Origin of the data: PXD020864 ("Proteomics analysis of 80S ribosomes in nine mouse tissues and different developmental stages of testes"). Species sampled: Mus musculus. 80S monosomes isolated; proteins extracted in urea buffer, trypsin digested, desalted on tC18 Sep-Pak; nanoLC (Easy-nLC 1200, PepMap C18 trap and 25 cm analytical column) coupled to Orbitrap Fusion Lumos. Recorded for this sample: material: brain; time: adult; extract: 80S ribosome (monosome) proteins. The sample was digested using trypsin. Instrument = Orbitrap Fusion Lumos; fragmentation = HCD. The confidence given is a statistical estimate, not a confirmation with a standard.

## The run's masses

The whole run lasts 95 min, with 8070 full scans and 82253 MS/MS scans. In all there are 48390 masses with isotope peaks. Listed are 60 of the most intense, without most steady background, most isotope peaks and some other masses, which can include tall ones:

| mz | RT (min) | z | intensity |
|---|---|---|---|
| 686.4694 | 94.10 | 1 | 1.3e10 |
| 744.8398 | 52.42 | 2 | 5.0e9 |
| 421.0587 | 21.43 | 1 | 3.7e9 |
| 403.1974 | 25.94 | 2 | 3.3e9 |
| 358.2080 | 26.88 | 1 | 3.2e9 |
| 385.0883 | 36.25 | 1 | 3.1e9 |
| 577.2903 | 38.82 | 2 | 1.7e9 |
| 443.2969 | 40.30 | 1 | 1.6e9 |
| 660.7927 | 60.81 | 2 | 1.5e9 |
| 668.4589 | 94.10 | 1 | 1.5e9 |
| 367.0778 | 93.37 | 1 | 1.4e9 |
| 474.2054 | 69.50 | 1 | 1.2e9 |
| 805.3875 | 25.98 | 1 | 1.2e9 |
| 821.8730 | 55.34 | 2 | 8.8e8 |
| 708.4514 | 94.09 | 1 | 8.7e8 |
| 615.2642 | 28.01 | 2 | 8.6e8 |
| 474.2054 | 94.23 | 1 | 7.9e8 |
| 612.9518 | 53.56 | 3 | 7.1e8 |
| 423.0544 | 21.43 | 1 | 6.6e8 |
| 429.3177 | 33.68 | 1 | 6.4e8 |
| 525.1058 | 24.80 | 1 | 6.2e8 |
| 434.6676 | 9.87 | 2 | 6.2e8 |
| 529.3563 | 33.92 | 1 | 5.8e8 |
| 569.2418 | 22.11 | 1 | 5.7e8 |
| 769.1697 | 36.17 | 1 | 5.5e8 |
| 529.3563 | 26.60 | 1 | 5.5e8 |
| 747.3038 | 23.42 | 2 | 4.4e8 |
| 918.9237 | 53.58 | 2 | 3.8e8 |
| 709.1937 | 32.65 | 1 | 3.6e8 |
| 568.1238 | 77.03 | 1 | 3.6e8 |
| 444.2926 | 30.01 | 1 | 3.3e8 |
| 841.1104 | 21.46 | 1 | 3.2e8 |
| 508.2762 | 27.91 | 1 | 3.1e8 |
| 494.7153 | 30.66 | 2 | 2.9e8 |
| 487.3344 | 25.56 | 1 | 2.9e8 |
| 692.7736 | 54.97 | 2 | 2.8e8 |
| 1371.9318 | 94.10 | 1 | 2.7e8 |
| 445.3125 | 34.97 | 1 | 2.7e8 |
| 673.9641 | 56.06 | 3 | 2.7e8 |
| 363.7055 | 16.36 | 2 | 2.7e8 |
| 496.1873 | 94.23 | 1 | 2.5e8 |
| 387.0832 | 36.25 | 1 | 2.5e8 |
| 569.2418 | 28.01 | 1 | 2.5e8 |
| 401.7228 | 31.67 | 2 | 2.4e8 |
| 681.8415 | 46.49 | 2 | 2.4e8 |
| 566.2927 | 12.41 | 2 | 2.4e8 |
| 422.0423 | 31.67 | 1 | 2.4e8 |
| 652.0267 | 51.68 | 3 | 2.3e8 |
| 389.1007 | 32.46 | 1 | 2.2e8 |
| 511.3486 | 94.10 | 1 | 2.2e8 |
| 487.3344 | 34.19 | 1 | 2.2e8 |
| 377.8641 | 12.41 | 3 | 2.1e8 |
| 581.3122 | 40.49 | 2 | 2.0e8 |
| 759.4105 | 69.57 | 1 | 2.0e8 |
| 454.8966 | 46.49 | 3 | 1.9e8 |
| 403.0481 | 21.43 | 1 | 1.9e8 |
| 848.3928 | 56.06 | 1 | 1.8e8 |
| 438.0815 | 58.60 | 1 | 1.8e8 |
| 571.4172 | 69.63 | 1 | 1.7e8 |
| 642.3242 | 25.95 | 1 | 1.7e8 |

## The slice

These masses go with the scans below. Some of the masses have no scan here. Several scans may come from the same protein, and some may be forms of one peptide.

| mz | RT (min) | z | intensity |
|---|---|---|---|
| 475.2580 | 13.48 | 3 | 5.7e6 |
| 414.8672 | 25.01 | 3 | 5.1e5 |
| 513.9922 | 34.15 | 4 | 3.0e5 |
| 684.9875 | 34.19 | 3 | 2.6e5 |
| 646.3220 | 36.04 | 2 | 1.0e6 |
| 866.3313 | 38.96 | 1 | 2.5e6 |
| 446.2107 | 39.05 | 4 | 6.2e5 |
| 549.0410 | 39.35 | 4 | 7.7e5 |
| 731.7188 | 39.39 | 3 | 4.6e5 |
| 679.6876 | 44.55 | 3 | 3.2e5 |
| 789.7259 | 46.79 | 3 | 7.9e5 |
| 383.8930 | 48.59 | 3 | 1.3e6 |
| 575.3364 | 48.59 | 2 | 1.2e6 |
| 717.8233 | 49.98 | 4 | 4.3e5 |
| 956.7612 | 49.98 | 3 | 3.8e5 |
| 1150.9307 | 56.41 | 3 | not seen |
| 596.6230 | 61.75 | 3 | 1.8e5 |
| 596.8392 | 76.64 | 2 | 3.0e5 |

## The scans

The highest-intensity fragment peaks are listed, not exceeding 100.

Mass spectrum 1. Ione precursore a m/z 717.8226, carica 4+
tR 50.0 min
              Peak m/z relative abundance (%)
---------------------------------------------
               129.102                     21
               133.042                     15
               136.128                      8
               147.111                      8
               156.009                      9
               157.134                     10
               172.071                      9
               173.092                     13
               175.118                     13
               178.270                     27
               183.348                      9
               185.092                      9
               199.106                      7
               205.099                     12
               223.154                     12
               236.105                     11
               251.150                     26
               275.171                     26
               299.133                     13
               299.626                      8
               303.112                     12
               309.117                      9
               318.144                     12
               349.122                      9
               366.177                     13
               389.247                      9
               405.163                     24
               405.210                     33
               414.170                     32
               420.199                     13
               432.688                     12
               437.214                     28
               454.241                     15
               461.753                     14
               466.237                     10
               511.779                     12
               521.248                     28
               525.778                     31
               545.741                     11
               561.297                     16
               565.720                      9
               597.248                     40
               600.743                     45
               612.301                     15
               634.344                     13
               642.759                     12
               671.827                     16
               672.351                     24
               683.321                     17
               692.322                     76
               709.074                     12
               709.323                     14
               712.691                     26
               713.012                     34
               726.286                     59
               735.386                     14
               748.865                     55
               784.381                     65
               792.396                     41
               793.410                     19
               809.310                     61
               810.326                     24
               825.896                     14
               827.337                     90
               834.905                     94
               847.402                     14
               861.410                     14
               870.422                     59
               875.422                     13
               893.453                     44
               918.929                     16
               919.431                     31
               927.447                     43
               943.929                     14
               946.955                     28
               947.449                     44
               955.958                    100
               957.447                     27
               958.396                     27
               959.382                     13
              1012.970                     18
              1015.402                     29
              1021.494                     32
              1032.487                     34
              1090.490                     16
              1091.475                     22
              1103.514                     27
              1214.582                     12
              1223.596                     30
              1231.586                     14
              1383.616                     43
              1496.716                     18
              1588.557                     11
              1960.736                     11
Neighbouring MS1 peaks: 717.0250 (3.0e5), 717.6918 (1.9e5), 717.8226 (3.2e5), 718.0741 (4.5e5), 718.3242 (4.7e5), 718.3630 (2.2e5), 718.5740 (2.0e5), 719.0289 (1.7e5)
Assigned peaks: 175.12 = y1, 420.20 = y3, 521.25 = y4, 634.34 = y5, 735.39 = y6, 792.40 = y7, 893.45 = y8, 1223.60 = y11, 612.30 = y11²⁺, 1383.62 = y12, 692.32 = y12²⁺, 1496.72 = y13, 748.87 = y13²⁺, 784.38 = y14²⁺, 834.91 = y15²⁺, 870.42 = y16²⁺, 927.45 = y17²⁺, 955.96 = y18²⁺, 1021.49 = y19²⁺, 251.15 = b2, 366.18 = b3, 437.21 = b4, 597.25 = b5, 726.29 = b6, 827.34 = b7, 414.17 = b7²⁺, 1015.40 = b9, 600.74 = b11²⁺, 683.32 = y12-H2O²⁺, 825.90 = y15-H2O²⁺, 861.41 = y16-H2O²⁺, 918.93 = y17-NH3²⁺, 946.96 = y18-H2O²⁺, 947.45 = y18-NH3²⁺, 1012.97 = y19-NH3²⁺, 809.31 = b7-H2O, 405.16 = b7-H2O²⁺, 642.76 = b12-NH3²⁺, 223.15 = a2, 172.07 = int. GN, 173.09 = int. AT, 303.11 = int. MGN, 133.04 = C(cam) immonium, 919.43 = y17-NH3²⁺+i
Rank 1: HLDAC[Carbamidomethyl]ETMGNATAIC[Carbamidomethyl]SDKTGTLTMNR
Reliability: 99%
Source protein: Plasma membrane calcium-transporting ATPase 1 (Atp2b1, G5E829) (or a close relative)

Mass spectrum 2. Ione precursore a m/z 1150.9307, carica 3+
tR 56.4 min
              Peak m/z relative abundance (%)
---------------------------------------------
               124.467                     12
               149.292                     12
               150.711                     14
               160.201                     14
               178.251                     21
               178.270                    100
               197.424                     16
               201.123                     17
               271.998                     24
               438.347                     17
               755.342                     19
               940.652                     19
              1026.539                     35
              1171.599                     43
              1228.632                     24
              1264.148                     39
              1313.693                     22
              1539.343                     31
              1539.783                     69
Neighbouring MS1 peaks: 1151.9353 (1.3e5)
Assigned peaks: 1171.60 = y21²⁺, 1228.63 = y22²⁺, 1264.15 = y23²⁺, 1313.69 = y24²⁺, 1539.78 = y28²⁺, 201.12 = b2
Rank 1: TVATPLNQVANPN[Deamidated]SAIFGGARPREEVVQKEQE
Reliability: 25%
Not ruled out: TVATPLNQVANPNSAIFGGARPREEVVQKEQ[Deamidated]E (10%); TVATPLNQVANPNSAIFGGARPREEVVQ[Deamidated]KEQE (10%); other (55%)
Source protein: Eukaryotic translation initiation factor 4H (Eif4h, Q9WUK2), if the peptide is right

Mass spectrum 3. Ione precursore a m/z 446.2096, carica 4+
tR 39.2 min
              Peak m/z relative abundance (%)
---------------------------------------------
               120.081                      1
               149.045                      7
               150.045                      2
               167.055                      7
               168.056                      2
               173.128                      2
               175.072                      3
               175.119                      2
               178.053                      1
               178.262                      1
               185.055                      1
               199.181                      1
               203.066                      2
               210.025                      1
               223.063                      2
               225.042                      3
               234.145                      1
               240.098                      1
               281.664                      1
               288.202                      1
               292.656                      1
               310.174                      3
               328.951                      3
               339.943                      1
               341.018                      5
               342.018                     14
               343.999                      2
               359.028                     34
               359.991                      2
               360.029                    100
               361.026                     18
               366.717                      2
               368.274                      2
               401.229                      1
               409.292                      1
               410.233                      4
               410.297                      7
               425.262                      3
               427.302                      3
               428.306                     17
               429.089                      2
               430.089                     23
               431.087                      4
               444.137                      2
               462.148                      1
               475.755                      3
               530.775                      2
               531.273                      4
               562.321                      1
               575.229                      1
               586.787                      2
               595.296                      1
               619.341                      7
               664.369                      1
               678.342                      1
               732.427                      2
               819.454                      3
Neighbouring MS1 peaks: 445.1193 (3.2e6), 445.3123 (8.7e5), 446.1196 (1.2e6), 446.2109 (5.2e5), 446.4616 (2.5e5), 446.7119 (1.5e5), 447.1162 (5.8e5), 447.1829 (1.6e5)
Assigned peaks: 175.12 = y1, 288.20 = y2, 425.26 = y3, 562.32 = y4, 281.66 = y4²⁺, 619.34 = y5, 310.17 = y5²⁺, 732.43 = y6, 366.72 = y6²⁺, 819.45 = y7, 410.23 = y7²⁺, 475.76 = y8²⁺, 203.07 = b2, 462.15 = b5, 575.23 = b6, 401.23 = y7-H2O²⁺, 530.78 = y9-H2O²⁺, 531.27 = y9-NH3²⁺, 595.30 = y10-H2O²⁺, 185.06 = b2-H2O, 444.14 = b5-H2O, 175.07 = a2
Rank 1: DSDSGLEQMSIGHHIR
Reliability: 99%
Source protein: Myeloid leukemia factor 2 (Mlf2, Q99KX1)

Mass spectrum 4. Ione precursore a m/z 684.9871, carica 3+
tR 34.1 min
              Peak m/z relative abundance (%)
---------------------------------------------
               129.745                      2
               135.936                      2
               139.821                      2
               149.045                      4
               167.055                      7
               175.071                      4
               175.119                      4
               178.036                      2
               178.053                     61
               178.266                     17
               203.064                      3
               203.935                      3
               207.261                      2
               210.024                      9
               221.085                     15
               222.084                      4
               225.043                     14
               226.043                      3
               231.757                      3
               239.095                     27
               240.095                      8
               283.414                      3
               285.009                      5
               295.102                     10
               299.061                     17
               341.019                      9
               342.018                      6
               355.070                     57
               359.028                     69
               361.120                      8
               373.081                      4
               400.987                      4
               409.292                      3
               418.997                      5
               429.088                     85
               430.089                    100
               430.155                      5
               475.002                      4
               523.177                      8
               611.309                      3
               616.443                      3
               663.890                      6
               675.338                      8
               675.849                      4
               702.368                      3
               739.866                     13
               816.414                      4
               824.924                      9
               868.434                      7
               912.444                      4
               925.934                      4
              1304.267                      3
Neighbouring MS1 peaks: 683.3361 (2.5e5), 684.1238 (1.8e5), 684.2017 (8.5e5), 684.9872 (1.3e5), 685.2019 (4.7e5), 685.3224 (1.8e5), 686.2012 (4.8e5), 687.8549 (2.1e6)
Compared with scan 3, the neutral mass is about 271.13 Da heavier. Shared peaks include that scan's b2 and y1. Moved by the same mass, divided by the ion's charge: scan 3's y8²⁺ to 611.31 (y10²⁺ here).
Assigned peaks: 175.12 = y1, 611.31 = y10²⁺, 675.34 = y11²⁺, 739.87 = y12²⁺, 824.92 = y14²⁺, 868.43 = y15²⁺, 925.93 = y16²⁺, 203.06 = b2, 816.41 = y6-NH3, 175.07 = a2
Rank 1: DSDSGLEQMSIGHHIRDR
Reliability: 90%
Source protein: Myeloid leukemia factor 2 (Mlf2, Q99KX1)

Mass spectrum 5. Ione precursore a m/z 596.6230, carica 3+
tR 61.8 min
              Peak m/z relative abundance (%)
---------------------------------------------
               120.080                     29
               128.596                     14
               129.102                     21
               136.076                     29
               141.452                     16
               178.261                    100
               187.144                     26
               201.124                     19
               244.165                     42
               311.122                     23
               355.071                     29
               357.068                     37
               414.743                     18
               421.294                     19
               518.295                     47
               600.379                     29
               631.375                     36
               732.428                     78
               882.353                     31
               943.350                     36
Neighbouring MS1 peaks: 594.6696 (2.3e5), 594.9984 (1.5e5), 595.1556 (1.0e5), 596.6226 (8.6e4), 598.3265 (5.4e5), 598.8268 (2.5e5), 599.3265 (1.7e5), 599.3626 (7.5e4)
Assigned peaks: 518.30 = y4, 631.38 = y5, 732.43 = y6, 943.35 = b9, 414.74 = y7-NH3²⁺, 120.08 = F immonium
Rank 1: EANHDGDFGITLTELR
Reliability: 90%
Source protein: Plasma membrane calcium-transporting ATPase 1 (Atp2b1, G5E829)

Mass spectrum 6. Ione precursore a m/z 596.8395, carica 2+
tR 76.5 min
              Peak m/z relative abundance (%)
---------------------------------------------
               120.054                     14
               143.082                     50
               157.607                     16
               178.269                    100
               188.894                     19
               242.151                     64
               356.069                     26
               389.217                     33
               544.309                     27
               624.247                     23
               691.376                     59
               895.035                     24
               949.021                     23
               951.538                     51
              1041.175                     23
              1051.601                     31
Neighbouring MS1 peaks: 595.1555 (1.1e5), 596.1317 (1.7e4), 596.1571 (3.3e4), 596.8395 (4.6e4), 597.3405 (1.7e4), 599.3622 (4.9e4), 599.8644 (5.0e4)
Assigned peaks: 544.31 = y5, 691.38 = y6, 951.54 = y8, 143.08 = b1, 242.15 = b2, 389.22 = b3
Rank 1: [Carbamyl]-VVFIFGPDKK
Reliability: 85%
Not ruled out: other (15%)
Source protein: Peroxiredoxin-6 (Prdx6, O08709)

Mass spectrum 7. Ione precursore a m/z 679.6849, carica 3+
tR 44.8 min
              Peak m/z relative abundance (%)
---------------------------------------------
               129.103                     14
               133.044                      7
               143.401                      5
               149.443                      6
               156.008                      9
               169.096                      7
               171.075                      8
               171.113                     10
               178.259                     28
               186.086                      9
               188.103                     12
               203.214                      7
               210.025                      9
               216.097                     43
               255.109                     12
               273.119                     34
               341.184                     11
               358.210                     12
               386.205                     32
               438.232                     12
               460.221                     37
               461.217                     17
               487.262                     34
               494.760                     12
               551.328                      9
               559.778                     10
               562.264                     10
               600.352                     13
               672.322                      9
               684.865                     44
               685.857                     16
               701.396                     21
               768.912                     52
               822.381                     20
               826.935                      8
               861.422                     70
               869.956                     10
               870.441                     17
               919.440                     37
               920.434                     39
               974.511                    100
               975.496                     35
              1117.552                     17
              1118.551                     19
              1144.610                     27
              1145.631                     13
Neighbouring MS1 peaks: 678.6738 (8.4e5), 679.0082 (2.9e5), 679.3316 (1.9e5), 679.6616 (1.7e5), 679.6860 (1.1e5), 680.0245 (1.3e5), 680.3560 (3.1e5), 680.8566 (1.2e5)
Assigned peaks: 438.23 = y3, 551.33 = y4, 684.87 = y11²⁺, 768.91 = y13²⁺, 869.96 = y15²⁺, 171.11 = b2, 386.21 = b4, 129.10 = y1-H2O, 861.42 = y15-NH3²⁺, 358.21 = a4
Rank 1: LGQSDPAPLQHQVDIYQK
Reliability: 90%
Source protein: Transketolase (Tkt, P40142)
Probable second peptide in the scan: NTGIIC[Carbamidomethyl]TIGPASR (2+), giving 216.10 = b2, 273.12 = b3, 487.26 = y5, 600.35 = y6, 701.40 = y7, 974.51 = y9

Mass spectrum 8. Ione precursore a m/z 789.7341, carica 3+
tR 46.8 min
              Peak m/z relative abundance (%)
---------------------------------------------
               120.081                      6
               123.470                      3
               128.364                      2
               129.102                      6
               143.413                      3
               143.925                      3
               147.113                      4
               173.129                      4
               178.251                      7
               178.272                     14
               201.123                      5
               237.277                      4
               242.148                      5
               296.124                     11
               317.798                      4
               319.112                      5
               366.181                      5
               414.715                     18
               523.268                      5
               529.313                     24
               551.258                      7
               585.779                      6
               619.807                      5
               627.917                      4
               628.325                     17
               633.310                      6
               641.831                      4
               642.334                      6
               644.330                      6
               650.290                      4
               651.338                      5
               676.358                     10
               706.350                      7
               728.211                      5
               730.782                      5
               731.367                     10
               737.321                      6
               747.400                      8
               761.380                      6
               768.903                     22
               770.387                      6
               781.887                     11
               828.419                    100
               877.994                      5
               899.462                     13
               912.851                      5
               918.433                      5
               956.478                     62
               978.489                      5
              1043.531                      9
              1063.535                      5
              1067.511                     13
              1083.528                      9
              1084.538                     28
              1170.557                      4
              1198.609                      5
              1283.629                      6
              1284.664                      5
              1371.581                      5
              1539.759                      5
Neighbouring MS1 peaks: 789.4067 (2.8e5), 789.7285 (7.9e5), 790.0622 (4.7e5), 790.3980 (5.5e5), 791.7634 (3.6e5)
Assigned peaks: 529.31 = y5, 644.33 = y6, 731.37 = y7, 366.18 = y7²⁺, 828.42 = y8, 414.72 = y8²⁺, 899.46 = y9, 956.48 = y10, 1084.54 = y11, 1284.66 = y13, 551.26 = b5, 737.32 = b7, 1083.53 = b10, 1170.56 = b11, 585.78 = b11²⁺, 1283.63 = b12, 642.33 = b12²⁺, 706.35 = b13²⁺, 1539.76 = b15, 770.39 = b15²⁺, 1067.51 = y11-NH3, 918.43 = b9-H2O, 633.31 = b12-H2O²⁺, 761.38 = b15-H2O²⁺, 173.13 = int. SI-CO, 201.12 = int. SI, 242.15 = int. IQ, 120.08 = F immonium
Rank 1: LGDQHADKAFSIQGAPSDSGPLR
Reliability: 90%
Source protein: Amphiphysin (Amph, Q7TQF7)

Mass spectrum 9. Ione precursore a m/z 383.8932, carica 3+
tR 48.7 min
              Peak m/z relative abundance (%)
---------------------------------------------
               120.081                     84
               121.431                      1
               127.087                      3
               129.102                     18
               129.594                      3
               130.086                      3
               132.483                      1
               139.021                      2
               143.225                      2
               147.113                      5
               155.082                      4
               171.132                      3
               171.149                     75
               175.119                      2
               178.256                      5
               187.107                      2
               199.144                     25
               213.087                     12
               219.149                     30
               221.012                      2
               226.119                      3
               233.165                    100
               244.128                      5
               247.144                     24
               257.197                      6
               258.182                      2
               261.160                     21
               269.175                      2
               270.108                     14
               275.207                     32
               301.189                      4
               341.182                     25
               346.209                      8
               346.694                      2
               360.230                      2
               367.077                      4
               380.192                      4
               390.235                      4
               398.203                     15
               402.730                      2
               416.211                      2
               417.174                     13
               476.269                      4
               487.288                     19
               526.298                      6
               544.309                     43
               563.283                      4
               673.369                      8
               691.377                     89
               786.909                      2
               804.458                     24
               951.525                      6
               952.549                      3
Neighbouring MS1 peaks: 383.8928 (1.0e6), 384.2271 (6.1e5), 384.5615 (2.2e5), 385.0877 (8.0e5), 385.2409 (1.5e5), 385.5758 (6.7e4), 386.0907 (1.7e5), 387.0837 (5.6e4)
Compared with scan 6, the neutral mass is about 43.01 Da lighter. Recurring here: scan 6's y5, y6 and y8. Moved by the same mass: that scan's b2 to 199.14, b3 to 346.21.
Assigned peaks: 147.11 = y1, 275.21 = y2, 390.24 = y3, 487.29 = y4, 544.31 = y5, 691.38 = y6, 804.46 = y7, 402.73 = y7²⁺, 951.53 = y8, 476.27 = y8²⁺, 199.14 = b2, 346.21 = b3, 129.10 = y1-H2O, 130.09 = y1-NH3, 257.20 = y2-H2O, 258.18 = y2-NH3, 129.59 = y2-NH3²⁺, 187.11 = y3-NH3²⁺, 526.30 = y5-H2O, 673.37 = y6-H2O, 171.15 = a2, 127.09 = int. GP-CO, 155.08 = int. GP, 213.09 = int. PD, 219.15 = int. VF-CO, 233.17 = int. FI-CO, 244.13 = int. DK, 247.14 = int. VF, 261.16 = int. FI, 270.11 = int. GPD, 341.18 = int. PDK, 360.23 = int. VFI, 398.20 = int. GPDK, 417.17 = int. FGPD, 120.08 = F immonium
Rank 1: VVFIFGPDKK
Reliability: 99%
Source protein: Peroxiredoxin-6 (Prdx6, O08709)

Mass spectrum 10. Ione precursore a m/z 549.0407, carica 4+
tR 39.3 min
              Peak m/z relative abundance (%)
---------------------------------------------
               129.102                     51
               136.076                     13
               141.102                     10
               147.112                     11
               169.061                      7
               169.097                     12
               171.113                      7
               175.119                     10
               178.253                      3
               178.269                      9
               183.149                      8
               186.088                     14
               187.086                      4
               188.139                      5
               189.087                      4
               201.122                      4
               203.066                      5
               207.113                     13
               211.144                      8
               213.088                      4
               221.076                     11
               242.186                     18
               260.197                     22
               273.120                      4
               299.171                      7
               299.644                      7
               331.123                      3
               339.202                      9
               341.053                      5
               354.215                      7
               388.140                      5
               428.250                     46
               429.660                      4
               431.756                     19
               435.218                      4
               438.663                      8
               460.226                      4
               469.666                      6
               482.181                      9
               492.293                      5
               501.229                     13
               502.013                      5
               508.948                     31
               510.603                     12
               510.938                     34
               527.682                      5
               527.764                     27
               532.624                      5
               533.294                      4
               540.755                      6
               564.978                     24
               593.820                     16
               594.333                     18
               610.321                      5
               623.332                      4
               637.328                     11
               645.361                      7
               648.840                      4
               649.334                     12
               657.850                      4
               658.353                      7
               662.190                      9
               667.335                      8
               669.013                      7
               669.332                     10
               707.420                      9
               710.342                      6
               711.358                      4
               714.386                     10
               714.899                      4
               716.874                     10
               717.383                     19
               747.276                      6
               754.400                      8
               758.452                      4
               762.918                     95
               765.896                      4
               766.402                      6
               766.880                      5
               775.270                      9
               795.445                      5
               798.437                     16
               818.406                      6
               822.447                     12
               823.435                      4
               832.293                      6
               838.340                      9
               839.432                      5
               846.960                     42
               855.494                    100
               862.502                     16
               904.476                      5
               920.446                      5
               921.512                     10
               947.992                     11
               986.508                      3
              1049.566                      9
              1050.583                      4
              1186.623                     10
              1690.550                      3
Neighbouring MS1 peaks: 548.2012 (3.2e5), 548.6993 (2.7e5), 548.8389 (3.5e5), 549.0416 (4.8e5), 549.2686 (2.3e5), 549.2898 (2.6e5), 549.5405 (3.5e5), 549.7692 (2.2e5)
Relative to scan 7, the neutral mass is about 156.10 Da heavier. The peaks in common include that scan's b2. Moved by the same mass, divided by the ion's charge: that scan's y3 to 594.33 (y4 here), y4 to 707.42 (y5 here), y11²⁺ to 762.92 (y12²⁺ here), y13²⁺ to 846.96 (y14²⁺ here), y15²⁺ to 947.99 (y16²⁺ here).
Assigned peaks: 175.12 = y1, 594.33 = y4, 707.42 = y5, 354.22 = y5²⁺, 822.45 = y6, 921.51 = y7, 1049.57 = y8, 1186.62 = y9, 593.82 = y9²⁺, 657.85 = y10²⁺, 714.39 = y11²⁺, 762.92 = y12²⁺, 508.95 = y12³⁺, 798.44 = y13²⁺, 532.62 = y13³⁺, 846.96 = y14²⁺, 564.98 = y14³⁺, 904.48 = y15²⁺, 947.99 = y16²⁺, 171.11 = b2, 299.17 = b3, 501.23 = b5, 648.84 = y10-H2O²⁺, 649.33 = y10-NH3²⁺, 754.40 = y12-NH3²⁺, 273.12 = int. GQS, 331.12 = int. QSD, 339.20 = int. PLQ, 136.08 = Y immonium
Rank 1: LGQSDPAPLQHQVDIYQKR
Reliability: 99%
Source protein: Transketolase (Tkt, P40142)

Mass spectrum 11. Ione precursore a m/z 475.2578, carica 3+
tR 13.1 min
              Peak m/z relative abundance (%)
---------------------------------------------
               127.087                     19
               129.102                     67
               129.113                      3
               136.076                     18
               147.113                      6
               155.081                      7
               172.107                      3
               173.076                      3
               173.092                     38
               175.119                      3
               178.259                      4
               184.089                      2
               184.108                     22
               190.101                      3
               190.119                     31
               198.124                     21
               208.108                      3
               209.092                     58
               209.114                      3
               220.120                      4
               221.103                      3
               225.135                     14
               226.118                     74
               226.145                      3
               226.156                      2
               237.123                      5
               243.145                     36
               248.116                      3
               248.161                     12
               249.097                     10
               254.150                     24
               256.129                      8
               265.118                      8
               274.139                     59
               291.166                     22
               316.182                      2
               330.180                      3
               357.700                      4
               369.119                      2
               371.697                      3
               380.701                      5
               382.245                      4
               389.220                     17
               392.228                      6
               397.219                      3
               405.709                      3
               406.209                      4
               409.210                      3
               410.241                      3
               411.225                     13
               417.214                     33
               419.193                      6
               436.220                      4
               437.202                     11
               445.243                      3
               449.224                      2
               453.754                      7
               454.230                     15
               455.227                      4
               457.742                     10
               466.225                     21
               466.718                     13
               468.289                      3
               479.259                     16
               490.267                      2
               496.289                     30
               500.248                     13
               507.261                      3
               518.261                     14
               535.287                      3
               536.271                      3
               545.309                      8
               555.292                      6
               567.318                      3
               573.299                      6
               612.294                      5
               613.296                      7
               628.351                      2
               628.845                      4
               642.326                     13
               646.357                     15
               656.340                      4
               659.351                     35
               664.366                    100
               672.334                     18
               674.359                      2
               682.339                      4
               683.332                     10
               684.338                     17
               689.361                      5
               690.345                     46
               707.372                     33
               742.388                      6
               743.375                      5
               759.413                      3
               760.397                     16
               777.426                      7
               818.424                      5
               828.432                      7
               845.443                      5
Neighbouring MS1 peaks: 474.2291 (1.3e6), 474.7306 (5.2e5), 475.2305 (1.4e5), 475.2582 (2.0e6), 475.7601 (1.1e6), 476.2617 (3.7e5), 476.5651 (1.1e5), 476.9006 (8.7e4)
Assigned peaks: 173.09 = y2, 664.37 = y7, 397.22 = y8²⁺, 453.75 = y9²⁺, 389.22 = b3, 518.26 = b4, 760.40 = b6, 449.22 = b7²⁺, 155.08 = y2-H2O, 573.30 = y11-H2O²⁺, 243.15 = b2-H2O, 500.25 = b4-H2O, 742.39 = b6-H2O, 743.38 = b6-NH3, 490.27 = a4
Rank 1: FIQEIEHALGLGP
Reliability: 98%
Source protein: Exocyst complex component 4 (Exoc4, O35382)

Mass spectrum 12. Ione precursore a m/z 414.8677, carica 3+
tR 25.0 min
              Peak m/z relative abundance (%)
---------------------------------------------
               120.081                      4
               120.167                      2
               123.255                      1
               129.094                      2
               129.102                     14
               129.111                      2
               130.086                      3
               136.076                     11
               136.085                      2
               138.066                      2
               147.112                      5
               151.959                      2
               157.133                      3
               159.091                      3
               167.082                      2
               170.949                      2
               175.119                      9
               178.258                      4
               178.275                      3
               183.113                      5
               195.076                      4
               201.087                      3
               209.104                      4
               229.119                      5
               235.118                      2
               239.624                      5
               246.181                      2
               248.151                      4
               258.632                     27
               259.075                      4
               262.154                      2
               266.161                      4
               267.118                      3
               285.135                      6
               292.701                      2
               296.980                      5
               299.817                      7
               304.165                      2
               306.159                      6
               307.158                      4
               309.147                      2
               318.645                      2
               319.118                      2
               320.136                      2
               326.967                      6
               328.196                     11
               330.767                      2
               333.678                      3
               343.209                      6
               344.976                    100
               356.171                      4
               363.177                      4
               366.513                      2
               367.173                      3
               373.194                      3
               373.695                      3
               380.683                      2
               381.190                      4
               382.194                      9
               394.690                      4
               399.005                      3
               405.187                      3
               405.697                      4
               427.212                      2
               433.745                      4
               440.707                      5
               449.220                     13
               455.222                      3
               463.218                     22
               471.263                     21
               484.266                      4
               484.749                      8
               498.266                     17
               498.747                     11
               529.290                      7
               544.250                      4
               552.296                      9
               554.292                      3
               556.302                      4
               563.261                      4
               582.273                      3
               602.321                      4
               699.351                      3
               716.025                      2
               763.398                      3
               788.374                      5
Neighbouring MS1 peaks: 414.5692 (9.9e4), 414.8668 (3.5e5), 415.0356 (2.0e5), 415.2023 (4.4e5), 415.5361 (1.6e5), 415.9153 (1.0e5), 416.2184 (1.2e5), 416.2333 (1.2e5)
Assigned peaks: 455.22 = y4, 699.35 = y6, 266.16 = b2, 381.19 = b3, 544.25 = b4, 788.37 = b6, 394.69 = b6²⁺, 463.22 = b7²⁺, 498.75 = b8²⁺, 563.26 = b9²⁺, 229.12 = y2-H2O, 248.15 = b2-H2O, 363.18 = b3-H2O, 120.08 = F immonium, 136.08 = Y immonium
Rank 1: HKDYPFHAEV
Reliability: 99%
Source protein: Aldo-keto reductase family 1 member B1 (Akr1b1, P45376)

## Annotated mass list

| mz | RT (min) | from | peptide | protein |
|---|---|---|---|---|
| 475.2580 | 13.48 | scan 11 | FIQEIEHALGLGP | Exoc4 |
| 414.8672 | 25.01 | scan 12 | HKDYPFHAEV | Akr1b1 |
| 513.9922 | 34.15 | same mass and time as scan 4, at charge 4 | DSDSGLEQMSIGHHIRDR | Mlf2 |
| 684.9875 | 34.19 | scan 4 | DSDSGLEQMSIGHHIRDR | Mlf2 |
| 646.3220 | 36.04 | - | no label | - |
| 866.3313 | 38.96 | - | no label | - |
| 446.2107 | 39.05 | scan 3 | DSDSGLEQMSIGHHIR | Mlf2 |
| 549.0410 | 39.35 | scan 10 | LGQSDPAPLQHQVDIYQKR | Tkt |
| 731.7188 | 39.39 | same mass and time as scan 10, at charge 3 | LGQSDPAPLQHQVDIYQKR | Tkt |
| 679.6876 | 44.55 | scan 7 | LGQSDPAPLQHQVDIYQK | Tkt |
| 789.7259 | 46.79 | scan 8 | LGDQHADKAFSIQGAPSDSGPLR | Amph |
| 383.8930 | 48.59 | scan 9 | VVFIFGPDKK | Prdx6 |
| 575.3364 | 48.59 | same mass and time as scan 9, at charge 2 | VVFIFGPDKK | Prdx6 |
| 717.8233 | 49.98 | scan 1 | HLDAC[Carbamidomethyl]ETMGNATAIC[Carbamidomethyl]SDKTGTLTMNR | Atp2b1 (or a close relative) |
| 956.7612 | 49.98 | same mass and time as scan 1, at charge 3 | HLDAC[Carbamidomethyl]ETMGNATAIC[Carbamidomethyl]SDKTGTLTMNR | Atp2b1 (or a close relative) |
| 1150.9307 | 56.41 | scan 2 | TVATPLNQVANPN[Deamidated]SAIFGGARPREEVVQKEQE (only a guess) | Eif4h, if the peptide is right |
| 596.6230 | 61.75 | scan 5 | EANHDGDFGITLTELR | Atp2b1 |
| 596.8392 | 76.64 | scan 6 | [Carbamyl]-VVFIFGPDKK | Prdx6 |

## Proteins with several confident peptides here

- Scans 1 and 5: 2 peptides of Plasma membrane calcium-transporting ATPase 1 (Atp2b1, G5E829). These scans cover residues 20-35 and 459-484 of its 1220 residues. 1 of the peptides could also come from a close relative.
- Scans 3 and 4: 2 peptides of Myeloid leukemia factor 2 (Mlf2, Q99KX1). These scans cover residues 142-159 of its 247 residues.
- Scans 7 and 10: 2 peptides of Transketolase (Tkt, P40142). These scans cover residues 187-205 of its 623 residues.